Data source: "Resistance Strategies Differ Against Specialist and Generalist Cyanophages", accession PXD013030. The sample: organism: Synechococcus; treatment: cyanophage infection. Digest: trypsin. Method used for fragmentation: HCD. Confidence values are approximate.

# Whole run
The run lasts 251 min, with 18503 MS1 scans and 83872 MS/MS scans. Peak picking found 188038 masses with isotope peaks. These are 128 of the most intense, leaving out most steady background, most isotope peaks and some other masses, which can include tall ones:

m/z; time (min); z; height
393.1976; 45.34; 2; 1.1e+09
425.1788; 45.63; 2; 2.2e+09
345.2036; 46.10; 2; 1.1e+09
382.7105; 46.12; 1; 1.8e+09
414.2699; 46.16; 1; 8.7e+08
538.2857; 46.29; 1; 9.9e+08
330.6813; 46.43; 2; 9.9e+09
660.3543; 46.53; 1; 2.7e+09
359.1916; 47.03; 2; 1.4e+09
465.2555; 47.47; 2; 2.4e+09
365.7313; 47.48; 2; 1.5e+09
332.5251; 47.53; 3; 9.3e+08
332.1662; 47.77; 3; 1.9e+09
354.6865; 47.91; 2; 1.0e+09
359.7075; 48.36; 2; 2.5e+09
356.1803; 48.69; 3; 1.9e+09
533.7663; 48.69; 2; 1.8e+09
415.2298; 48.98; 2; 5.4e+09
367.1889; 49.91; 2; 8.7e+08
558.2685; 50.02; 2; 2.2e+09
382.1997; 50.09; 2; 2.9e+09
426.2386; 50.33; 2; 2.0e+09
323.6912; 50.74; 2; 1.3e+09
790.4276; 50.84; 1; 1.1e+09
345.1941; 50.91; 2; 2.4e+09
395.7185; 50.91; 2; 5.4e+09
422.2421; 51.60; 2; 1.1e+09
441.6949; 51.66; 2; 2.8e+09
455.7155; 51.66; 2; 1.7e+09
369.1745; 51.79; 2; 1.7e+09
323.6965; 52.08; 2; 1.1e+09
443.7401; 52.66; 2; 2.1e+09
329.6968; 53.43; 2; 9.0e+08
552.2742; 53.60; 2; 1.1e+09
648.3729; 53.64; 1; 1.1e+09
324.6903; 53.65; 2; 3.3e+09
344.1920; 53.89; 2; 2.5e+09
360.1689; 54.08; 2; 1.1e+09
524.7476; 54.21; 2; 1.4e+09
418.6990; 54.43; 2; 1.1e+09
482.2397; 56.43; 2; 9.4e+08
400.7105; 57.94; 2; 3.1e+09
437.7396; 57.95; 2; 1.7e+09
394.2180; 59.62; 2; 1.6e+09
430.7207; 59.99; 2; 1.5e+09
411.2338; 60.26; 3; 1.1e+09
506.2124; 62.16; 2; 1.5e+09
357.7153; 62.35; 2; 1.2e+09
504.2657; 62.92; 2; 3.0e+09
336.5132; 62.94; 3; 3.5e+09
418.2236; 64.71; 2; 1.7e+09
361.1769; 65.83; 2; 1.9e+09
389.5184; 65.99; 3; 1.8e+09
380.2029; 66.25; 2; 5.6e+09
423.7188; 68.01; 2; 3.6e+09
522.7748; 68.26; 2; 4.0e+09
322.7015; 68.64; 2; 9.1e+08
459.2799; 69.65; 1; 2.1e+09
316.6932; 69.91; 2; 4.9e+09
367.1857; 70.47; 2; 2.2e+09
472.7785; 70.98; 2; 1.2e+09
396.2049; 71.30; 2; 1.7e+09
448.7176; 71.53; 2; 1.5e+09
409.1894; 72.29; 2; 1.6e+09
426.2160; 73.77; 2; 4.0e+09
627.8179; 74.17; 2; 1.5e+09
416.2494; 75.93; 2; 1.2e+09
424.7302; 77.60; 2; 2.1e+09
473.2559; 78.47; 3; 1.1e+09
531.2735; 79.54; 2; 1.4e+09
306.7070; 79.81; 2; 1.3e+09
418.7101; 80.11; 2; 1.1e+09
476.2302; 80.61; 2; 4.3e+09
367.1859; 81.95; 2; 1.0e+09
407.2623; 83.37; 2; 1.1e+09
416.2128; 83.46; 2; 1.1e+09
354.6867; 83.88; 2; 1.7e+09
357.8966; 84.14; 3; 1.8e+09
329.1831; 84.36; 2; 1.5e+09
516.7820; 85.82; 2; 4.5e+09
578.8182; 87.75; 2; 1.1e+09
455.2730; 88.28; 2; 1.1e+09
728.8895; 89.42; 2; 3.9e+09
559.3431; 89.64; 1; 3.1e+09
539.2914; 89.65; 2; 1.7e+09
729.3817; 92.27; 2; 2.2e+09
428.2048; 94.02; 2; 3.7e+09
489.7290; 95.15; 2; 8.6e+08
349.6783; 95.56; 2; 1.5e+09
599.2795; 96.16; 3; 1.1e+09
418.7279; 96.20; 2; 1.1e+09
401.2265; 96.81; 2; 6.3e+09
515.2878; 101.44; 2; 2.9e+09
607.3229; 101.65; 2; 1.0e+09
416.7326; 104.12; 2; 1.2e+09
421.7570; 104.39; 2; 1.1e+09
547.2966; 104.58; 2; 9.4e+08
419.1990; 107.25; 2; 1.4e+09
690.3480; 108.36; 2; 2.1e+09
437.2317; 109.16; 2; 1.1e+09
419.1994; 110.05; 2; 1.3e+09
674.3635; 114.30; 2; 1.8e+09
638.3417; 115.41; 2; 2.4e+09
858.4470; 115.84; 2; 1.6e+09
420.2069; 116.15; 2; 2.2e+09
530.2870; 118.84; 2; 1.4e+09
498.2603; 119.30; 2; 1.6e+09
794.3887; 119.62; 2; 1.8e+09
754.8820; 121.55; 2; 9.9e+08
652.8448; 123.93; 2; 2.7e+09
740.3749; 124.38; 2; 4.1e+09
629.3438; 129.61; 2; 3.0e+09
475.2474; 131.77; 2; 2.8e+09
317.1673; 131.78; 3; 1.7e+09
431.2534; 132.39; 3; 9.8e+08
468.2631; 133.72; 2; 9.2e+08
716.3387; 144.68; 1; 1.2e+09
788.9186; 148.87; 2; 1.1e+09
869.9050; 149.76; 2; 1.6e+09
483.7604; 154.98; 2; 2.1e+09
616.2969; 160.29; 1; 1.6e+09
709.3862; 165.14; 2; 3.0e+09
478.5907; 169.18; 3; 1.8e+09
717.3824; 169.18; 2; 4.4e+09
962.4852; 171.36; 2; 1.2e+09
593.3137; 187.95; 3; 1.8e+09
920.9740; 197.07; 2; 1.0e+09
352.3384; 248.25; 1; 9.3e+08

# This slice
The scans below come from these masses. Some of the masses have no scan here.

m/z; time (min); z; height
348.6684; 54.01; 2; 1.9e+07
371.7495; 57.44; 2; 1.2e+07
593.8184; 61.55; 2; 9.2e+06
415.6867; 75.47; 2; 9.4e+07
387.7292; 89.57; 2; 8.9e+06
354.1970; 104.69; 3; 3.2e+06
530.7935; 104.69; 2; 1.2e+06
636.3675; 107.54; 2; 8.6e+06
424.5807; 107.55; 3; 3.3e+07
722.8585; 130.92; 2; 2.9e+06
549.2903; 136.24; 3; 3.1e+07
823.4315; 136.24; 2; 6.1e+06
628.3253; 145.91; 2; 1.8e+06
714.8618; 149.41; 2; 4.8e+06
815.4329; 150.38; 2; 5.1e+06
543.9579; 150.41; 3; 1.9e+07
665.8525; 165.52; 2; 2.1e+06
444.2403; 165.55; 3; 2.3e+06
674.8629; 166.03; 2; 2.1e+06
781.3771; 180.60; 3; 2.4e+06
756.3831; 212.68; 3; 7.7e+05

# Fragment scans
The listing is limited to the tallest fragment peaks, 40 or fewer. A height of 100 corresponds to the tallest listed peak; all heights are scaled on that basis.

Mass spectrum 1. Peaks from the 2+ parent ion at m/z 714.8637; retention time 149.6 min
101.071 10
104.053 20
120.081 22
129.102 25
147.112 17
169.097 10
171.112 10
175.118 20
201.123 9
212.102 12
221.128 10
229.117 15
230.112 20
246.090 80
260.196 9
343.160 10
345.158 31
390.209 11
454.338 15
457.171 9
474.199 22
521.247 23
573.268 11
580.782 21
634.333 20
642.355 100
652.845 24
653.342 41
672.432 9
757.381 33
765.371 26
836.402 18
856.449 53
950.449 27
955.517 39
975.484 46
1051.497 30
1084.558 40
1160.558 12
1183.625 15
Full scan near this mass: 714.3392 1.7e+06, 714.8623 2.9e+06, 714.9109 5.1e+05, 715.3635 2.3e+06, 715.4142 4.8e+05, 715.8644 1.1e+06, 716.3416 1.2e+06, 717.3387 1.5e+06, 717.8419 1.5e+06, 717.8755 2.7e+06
Match: MNVEVVDPAEGIR 0.90
Ion assignments: 104.05: immonium M | 169.10: internal PA | 171.11: internal GI | 175.12: y1 | 201.12: internal VE-CO | 229.12: internal VE | 246.09: b2 | 343.16: internal NVE | 345.16: b3 | 457.17: b4-NH3 | 474.20: b4 | 573.27: b5 | 642.36: y6 | 757.38: y7 | 856.45: y8 | 955.52: y9 | 1084.56: y10 | 1183.63: y11
Probable second peptide in the scan: GATFTNAMLMQSR (2+), giving 230.11: b3 | 390.21: y3 | 521.25: y4 | 634.33: y5 | 765.37: y6 | 836.40: y7 | 950.45: y8 | 1051.50: y9

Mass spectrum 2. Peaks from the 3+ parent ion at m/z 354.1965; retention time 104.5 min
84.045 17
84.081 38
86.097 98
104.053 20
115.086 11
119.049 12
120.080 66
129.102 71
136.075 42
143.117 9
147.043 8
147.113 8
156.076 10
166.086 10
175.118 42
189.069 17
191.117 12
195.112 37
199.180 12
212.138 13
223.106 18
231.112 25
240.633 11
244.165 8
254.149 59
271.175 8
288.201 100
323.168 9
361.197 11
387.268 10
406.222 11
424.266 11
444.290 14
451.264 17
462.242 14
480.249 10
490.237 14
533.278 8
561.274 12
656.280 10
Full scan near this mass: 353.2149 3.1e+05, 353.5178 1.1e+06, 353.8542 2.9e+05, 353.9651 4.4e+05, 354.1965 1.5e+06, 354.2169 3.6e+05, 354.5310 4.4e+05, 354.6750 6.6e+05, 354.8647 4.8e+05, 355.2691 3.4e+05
Match: EFKPDGVLR 0.99
Ion assignments: 84.05: immonium E-H2O | 84.08: immonium K-NH3 | 86.10: immonium L/I | 120.08: immonium F | 175.12: y1 | 271.18: y2-NH3 | 288.20: y2 | 387.27: y3 | 444.29: y4

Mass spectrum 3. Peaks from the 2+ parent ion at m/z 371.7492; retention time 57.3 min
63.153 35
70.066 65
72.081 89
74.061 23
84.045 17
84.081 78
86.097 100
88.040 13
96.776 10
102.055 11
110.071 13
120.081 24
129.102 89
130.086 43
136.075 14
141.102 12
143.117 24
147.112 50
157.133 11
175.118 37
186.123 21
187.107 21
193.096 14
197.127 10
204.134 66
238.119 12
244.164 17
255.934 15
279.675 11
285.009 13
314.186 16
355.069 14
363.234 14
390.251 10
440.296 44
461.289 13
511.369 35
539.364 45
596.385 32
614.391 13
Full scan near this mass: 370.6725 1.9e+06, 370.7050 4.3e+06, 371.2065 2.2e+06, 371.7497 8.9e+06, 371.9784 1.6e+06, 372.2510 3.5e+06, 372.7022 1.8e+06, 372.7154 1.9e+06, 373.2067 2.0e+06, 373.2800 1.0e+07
Match: RVALVGK 0.90
Ion assignments: 72.08: immonium V | 84.08: immonium K-NH3 | 86.10: immonium L/I | 129.10: y1-H2O | 130.09: y1-NH3 | 147.11: y1 | 186.12: y2-H2O | 187.11: y2-NH3 | 204.13: y2 | 244.16: y5++ | 363.23: p-NH3++ | 440.30: b4 | 511.37: a5 | 539.36: b5 | 596.39: b6

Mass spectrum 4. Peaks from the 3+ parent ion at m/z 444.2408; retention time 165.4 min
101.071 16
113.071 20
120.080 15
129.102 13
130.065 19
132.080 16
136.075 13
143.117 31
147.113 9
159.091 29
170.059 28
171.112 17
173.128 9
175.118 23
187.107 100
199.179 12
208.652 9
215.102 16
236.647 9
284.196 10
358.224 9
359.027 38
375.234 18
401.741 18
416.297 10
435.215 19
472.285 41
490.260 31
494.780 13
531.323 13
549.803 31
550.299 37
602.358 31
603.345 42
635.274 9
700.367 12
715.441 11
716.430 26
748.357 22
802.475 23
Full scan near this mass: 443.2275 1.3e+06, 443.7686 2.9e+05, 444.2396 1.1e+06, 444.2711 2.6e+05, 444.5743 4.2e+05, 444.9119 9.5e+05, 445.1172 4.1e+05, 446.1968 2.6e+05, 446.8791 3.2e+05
Match: DVQWSLADLKR 0.99
Ion assignments: 101.07: immonium Q | 159.09: immonium W | 175.12: y1 | 187.11: a2 | 208.65: y3++ | 215.10: b2 | 358.22: y6++ | 401.74: y7++ | 416.30: y3 | 494.78: y8++ | 531.32: y4 | 549.80: y9-H2O++ | 550.30: y9-NH3++ | 602.36: y5 | 715.44: y6 | 802.48: y7
Probable second peptide in the scan: GLLLDLSR (2+), giving 171.11: b2 | 284.20: b3 | 375.23: y3 | 490.26: y4 | 603.35: y5 | 716.43: y6

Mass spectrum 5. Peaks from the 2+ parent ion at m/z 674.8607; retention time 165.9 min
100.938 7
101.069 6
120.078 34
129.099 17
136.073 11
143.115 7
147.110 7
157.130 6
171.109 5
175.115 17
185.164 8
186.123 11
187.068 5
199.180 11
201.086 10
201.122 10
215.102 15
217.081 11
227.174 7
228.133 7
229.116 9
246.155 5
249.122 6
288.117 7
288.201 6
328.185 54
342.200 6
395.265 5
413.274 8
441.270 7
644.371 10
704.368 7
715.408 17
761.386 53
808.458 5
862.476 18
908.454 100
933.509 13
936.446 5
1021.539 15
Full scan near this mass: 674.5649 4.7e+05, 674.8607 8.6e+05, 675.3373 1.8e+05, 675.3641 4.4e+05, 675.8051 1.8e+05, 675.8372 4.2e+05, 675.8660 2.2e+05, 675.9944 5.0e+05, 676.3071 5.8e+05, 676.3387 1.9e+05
Match: VDLIFGSNSQLR 0.99
Ion assignments: 101.07: immonium Q | 120.08: immonium F | 199.18: internal LI-CO | 201.12: internal DL-CO | 215.10: b2 | 227.17: internal LI | 229.12: internal DL | 288.20: y2 | 328.19: b3 | 342.20: internal DLI | 413.27: a4 | 441.27: b4 | 704.37: y6 | 761.39: y7 | 908.45: y8 | 1021.54: y9
Probable second peptide in the scan: TDAEAFAAVVEAR (2+), giving 217.08: b2 | 246.16: y2 | 288.12: b3 | 644.37: y6 | 715.41: y7 | 862.48: y8 | 933.51: y9

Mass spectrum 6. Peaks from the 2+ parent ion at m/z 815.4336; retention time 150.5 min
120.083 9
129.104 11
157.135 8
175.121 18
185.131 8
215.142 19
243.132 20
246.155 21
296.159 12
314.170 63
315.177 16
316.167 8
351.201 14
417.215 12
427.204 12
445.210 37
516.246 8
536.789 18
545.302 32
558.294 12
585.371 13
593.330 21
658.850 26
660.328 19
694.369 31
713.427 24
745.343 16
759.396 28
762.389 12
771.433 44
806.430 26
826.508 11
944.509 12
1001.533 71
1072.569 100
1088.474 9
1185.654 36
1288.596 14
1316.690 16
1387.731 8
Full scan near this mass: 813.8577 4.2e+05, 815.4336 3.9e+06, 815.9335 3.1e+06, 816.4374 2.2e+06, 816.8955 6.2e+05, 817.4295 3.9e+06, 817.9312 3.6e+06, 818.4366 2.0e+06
Match: ELAMIAGK[+57.0215]VDGLEAR 0.90
Ion assignments: 243.13: b2 | 246.16: y2 | 296.16: b3-H2O | 314.17: b3 | 316.17: internal LAM | 417.22: a4 | 427.20: b4-H2O | 445.21: b4 | 536.79: y10++ | 545.30: y5 | 558.29: b5 | 593.33: y11++ | 658.85: y12++ | 660.33: y6 | 694.37: y13++ | 759.40: y7 | 806.43: p-H2O++ | 944.51: y8 | 1001.53: y9 | 1072.57: y10 | 1185.65: y11 | 1316.69: y12 | 1387.73: y13

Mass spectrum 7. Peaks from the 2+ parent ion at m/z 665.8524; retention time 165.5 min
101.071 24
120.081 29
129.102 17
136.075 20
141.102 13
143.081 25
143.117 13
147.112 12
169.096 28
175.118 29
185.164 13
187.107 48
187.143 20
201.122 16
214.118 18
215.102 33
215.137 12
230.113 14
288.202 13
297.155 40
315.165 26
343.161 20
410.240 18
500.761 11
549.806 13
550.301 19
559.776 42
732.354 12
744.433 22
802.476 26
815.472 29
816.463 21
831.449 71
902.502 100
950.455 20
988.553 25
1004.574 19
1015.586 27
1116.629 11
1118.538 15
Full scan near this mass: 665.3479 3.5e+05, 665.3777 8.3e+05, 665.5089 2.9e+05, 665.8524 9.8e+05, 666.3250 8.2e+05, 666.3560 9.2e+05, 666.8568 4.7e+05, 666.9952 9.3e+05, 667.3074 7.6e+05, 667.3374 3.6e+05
Same neutral mass as scan 4, at another charge and at about the same time. The peaks in common include that scan's b2, y1 and y7.
Match: DVQWSLADLKR 0.90
Ion assignments: 101.07: immonium Q | 175.12: y1 | 187.11: a2 | 215.10: b2 | 315.17: a3 | 343.16: b3 | 549.81: y9-H2O++ | 550.30: y9-NH3++ | 802.48: y7 | 988.55: y8
Probable second peptide in the scan: AAATISANASAIIR (2+), giving 143.08: b2 | 214.12: b3 | 288.20: y2 | 744.43: y7 | 815.47: y8 | 902.50: y9 | 1015.59: y10 | 1116.63: y11

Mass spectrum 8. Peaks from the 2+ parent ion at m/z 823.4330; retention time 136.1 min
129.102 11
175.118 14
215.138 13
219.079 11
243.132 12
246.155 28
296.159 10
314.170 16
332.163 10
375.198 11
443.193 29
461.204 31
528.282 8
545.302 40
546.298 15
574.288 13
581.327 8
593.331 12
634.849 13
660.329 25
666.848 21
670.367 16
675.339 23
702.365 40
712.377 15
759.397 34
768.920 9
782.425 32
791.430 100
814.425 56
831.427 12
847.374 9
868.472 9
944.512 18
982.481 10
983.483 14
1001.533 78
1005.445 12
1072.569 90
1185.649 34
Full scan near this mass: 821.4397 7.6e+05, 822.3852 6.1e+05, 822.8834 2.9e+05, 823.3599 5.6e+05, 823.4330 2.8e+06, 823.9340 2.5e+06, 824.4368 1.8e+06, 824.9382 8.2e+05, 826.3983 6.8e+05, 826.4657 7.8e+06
Compared with scan 6, this peptide measures about 16.00 Da heavier. Shared peaks include scan 6's y5, y6, y7, y8, y9, y10, y11 and y11++. Shifted by that mass, divided by the ion's charge: scan 6's b4 to 461.20, b5 to 574.29, y12++ to 666.85, y13++ to 702.37.
Match: ELAM[+15.9949]IAGK[+57.0215]VDGLEAR 0.90
Ion assignments: 175.12: y1 | 215.14: a2 | 219.08: internal AM[+15.9949] | 243.13: b2 | 246.16: y2 | 296.16: b3-H2O | 314.17: b3 | 332.16: internal LAM[+15.9949] | 375.20: y3 | 443.19: b4-H2O | 461.20: b4 | 545.30: y5 | 546.30: a5 | 574.29: b5 | 581.33: b6-CH4SO | 593.33: y11++ | 634.85: y12-CH4SO++ | 660.33: y6 | 666.85: y12++ | 670.37: y13-CH4SO++ | 702.37: y13++ | 759.40: y7 | 791.43: p-CH4SO++ | 814.43: p-H2O++ | 944.51: y8 | 1001.53: y9 | 1072.57: y10 | 1185.65: y11

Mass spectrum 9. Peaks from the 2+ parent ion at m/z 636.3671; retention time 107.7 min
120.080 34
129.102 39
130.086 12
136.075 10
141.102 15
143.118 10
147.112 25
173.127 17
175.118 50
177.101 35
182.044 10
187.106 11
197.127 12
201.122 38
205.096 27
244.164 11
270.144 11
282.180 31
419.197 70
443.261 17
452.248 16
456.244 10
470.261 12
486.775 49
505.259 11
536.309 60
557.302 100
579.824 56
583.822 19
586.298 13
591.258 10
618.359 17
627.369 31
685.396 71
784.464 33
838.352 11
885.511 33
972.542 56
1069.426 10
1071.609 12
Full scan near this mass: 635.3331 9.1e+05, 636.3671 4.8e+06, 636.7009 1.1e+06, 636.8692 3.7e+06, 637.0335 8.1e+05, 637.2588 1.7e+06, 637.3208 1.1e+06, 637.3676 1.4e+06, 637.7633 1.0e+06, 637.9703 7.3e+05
Match: LSVSTVKPLGDR 0.99
Ion assignments: 173.13: a2 | 175.12: y1 | 187.11: internal SV | 201.12: b2 | 282.18: b3-H2O | 443.26: y8++ | 470.26: b5-H2O | 486.78: y9++ | 536.31: y10++ | 557.30: y5 | 579.82: y11++ | 685.40: y6 | 784.46: y7 | 885.51: y8 | 972.54: y9 | 1071.61: y10

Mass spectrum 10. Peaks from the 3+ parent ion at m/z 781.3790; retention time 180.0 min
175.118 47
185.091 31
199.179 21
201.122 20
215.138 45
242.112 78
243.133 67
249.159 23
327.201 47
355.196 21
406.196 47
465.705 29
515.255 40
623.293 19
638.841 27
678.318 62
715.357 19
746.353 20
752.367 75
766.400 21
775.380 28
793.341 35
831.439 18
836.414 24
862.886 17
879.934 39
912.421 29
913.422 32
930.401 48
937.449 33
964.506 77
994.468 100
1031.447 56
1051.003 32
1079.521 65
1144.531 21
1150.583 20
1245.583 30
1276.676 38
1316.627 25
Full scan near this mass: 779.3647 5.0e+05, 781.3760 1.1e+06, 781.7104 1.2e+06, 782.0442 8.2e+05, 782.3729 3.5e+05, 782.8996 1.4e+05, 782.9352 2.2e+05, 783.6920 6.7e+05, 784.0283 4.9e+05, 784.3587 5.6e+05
Match: IEYIVEDGASDWPTFAEK[+57.0215]SK 0.25; alternatively IEYIVEDGASDWPTFAE[+57.0215]KSK 0.05
Ion assignments (top candidate): 215.14: a2 | 243.13: b2 | 406.20: b3 | 766.40: y6 | 862.89: y15++ | 912.42: y16++ | 964.51: y8 | 1150.58: y9

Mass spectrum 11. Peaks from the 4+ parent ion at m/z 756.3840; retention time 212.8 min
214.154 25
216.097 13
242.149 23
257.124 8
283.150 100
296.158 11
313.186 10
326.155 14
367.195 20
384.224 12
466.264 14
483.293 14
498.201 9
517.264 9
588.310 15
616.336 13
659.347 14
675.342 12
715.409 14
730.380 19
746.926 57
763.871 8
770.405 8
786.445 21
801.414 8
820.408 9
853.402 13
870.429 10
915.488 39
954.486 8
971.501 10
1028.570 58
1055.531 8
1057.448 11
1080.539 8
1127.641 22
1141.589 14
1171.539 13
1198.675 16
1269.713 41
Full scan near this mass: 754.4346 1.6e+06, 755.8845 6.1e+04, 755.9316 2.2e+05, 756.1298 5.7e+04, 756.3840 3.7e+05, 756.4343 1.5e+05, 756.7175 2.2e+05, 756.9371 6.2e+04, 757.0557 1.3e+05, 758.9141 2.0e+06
Match: AASGHTGSLGLQLSWDGLEPTAAAAAAAEAAR via the M+1 peak 0.60
Ion assignments: 517.26: y5 | 588.31: y6 | 659.35: y7 | 730.38: y8 | 801.41: y9 | 971.50: y20++ | 1080.54: b12 | 1141.59: y13

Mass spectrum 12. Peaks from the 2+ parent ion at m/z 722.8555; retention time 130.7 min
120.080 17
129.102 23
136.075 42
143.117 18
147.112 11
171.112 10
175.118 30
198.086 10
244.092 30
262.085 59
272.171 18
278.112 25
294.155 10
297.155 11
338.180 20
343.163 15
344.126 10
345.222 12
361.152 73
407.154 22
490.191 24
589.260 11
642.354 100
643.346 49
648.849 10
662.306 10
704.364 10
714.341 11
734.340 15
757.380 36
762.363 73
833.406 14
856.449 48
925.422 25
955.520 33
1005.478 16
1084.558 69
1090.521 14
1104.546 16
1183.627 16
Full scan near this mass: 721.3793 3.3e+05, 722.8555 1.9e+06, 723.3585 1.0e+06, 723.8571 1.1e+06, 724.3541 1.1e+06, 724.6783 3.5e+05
Against scan 1, this peptide measures about 15.98 Da heavier. Shared peaks include that scan's y1, y6, y7, y8, y9, y10 and y11. Shifted by that mass: scan 1's b4 to 490.19, b5 to 589.26.
Match: M[+15.9949]NVEVVDPAEGIR 0.99
Ion assignments: 143.12: internal GI-CO | 171.11: internal GI | 175.12: y1 | 198.09: b2-CH4SO | 262.09: b2 | 297.16: b3-CH4SO | 344.13: b3-NH3 | 345.22: y3 | 361.15: b3 | 490.19: b4 | 589.26: b5 | 642.35: y6 | 714.34: p-NH3++ | 757.38: y7 | 856.45: y8 | 955.52: y9 | 1084.56: y10 | 1183.63: y11

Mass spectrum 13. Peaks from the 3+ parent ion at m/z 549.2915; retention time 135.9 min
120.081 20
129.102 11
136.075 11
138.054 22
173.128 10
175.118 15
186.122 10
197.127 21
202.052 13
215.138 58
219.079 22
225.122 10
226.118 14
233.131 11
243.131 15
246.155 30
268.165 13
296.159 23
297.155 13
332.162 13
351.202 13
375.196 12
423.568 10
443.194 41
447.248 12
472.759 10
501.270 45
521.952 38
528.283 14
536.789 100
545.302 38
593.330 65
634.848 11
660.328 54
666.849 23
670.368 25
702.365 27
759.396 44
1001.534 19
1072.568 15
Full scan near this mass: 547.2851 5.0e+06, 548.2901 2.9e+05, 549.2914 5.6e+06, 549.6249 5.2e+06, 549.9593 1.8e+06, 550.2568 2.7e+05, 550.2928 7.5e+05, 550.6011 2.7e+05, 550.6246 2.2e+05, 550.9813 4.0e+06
The same neutral mass as scan 8, in a different charge state and at about the same time. The peaks in common include scan 8's y5, y6, y7, y9, y10, y11++, y12++ and y13++.
Match: ELAM[+15.9949]IAGK[+57.0215]VDGLEAR 0.90
Ion assignments: 175.12: y1 | 215.14: a2 | 219.08: internal AM[+15.9949] | 225.12: b2-H2O | 243.13: b2 | 246.16: y2 | 296.16: b3-H2O | 332.16: internal LAM[+15.9949] | 375.20: y3 | 443.19: b4-H2O | 472.76: y8++ | 501.27: y9++ | 536.79: y10++ | 545.30: y5 | 593.33: y11++ | 634.85: y12-CH4SO++ | 660.33: y6 | 666.85: y12++ | 670.37: y13-CH4SO++ | 702.37: y13++ | 759.40: y7 | 1001.53: y9 | 1072.57: y10

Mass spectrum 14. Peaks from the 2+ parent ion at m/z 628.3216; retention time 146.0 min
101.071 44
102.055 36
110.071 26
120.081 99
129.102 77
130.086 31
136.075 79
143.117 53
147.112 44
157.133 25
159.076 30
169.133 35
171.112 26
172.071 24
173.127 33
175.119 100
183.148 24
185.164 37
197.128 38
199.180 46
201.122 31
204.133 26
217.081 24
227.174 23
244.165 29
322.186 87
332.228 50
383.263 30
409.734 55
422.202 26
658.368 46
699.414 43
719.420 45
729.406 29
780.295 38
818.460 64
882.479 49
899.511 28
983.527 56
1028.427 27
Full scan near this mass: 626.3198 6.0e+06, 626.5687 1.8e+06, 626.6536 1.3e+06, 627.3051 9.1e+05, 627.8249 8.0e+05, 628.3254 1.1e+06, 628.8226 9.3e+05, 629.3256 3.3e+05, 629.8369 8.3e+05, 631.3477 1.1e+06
Match: NGTTYNAFLVR 0.99
Ion assignments: 120.08: immonium F | 136.08: immonium Y | 172.07: b2 | 175.12: y1 | 719.42: y6 | 882.48: y7 | 983.53: y8

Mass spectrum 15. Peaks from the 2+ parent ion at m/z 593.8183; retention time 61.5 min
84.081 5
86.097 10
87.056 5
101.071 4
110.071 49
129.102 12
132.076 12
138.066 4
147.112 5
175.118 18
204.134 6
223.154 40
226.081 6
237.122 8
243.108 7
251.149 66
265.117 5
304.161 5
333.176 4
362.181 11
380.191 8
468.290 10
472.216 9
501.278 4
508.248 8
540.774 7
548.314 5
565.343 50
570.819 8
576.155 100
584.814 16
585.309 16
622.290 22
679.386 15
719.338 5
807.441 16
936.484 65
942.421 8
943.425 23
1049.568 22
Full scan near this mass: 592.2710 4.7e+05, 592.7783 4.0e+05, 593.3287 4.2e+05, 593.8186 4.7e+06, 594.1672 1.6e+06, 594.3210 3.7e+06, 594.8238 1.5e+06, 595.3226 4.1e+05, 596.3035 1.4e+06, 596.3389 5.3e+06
Match: HLEQNPPPVR 0.99
Ion assignments: 86.10: immonium L/I | 87.06: immonium N | 101.07: immonium Q | 110.07: immonium H | 175.12: y1 | 223.15: a2 | 243.11: internal QN | 251.15: b2 | 362.18: b3-H2O | 380.19: b3 | 468.29: y4 | 508.25: b4 | 548.31: y5-NH3 | 565.34: y5 | 584.81: p-H2O++ | 585.31: p-NH3++ | 622.29: b5 | 679.39: y6 | 719.34: b6 | 807.44: y7 | 936.48: y8 | 1049.57: y9

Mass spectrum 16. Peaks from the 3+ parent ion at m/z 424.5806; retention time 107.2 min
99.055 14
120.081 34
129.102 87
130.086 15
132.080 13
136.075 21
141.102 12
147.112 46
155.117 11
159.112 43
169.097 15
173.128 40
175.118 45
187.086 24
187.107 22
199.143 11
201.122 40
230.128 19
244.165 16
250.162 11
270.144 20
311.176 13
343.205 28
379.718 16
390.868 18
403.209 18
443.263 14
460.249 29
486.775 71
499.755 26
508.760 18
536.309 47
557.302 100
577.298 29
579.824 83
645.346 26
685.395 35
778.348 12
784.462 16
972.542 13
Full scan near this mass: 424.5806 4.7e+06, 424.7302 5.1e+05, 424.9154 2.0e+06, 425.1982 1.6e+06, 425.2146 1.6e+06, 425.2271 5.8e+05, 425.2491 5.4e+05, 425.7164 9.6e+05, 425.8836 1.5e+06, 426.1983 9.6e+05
Same neutral mass as scan 9, in a different charge state and at about the same time. Shared peaks include scan 9's y5, y6, y7, y8++, y9, y9++, y10++ and y11++.
Match: LSVSTVKPLGDR 0.99
Ion assignments: 159.11: internal SV-CO | 169.10: internal SV-H2O | 173.13: a2 | 175.12: y1 | 187.11: internal SV | 201.12: b2 | 343.21: y6++ | 443.26: y8++ | 460.25: y4 | 486.78: y9++ | 536.31: y10++ | 557.30: y5 | 579.82: y11++ | 685.40: y6 | 784.46: y7 | 972.54: y9

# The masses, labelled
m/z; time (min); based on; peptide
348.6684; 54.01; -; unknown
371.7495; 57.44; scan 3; RVALVGK
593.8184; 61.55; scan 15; HLEQNPPPVR
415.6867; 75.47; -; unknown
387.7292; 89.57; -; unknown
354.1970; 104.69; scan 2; EFKPDGVLR
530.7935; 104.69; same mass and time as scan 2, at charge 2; EFKPDGVLR
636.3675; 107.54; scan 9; LSVSTVKPLGDR
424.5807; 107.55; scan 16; LSVSTVKPLGDR
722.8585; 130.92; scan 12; M[+15.9949]NVEVVDPAEGIR
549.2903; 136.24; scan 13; ELAM[+15.9949]IAGK[+57.0215]VDGLEAR
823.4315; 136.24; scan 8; ELAM[+15.9949]IAGK[+57.0215]VDGLEAR
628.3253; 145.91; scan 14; NGTTYNAFLVR
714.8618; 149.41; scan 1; MNVEVVDPAEGIR
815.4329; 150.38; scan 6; ELAMIAGK[+57.0215]VDGLEAR
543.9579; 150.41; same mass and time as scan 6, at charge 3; ELAMIAGK[+57.0215]VDGLEAR
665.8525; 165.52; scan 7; DVQWSLADLKR
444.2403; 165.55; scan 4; DVQWSLADLKR
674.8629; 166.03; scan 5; VDLIFGSNSQLR
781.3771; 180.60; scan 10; IEYIVEDGASDWPTFAEK[+57.0215]SK (only a guess)
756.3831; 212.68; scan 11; AASGHTGSLGLQLSWDGLEPTAAAAAAAEAAR via the M+1 peak (uncertain)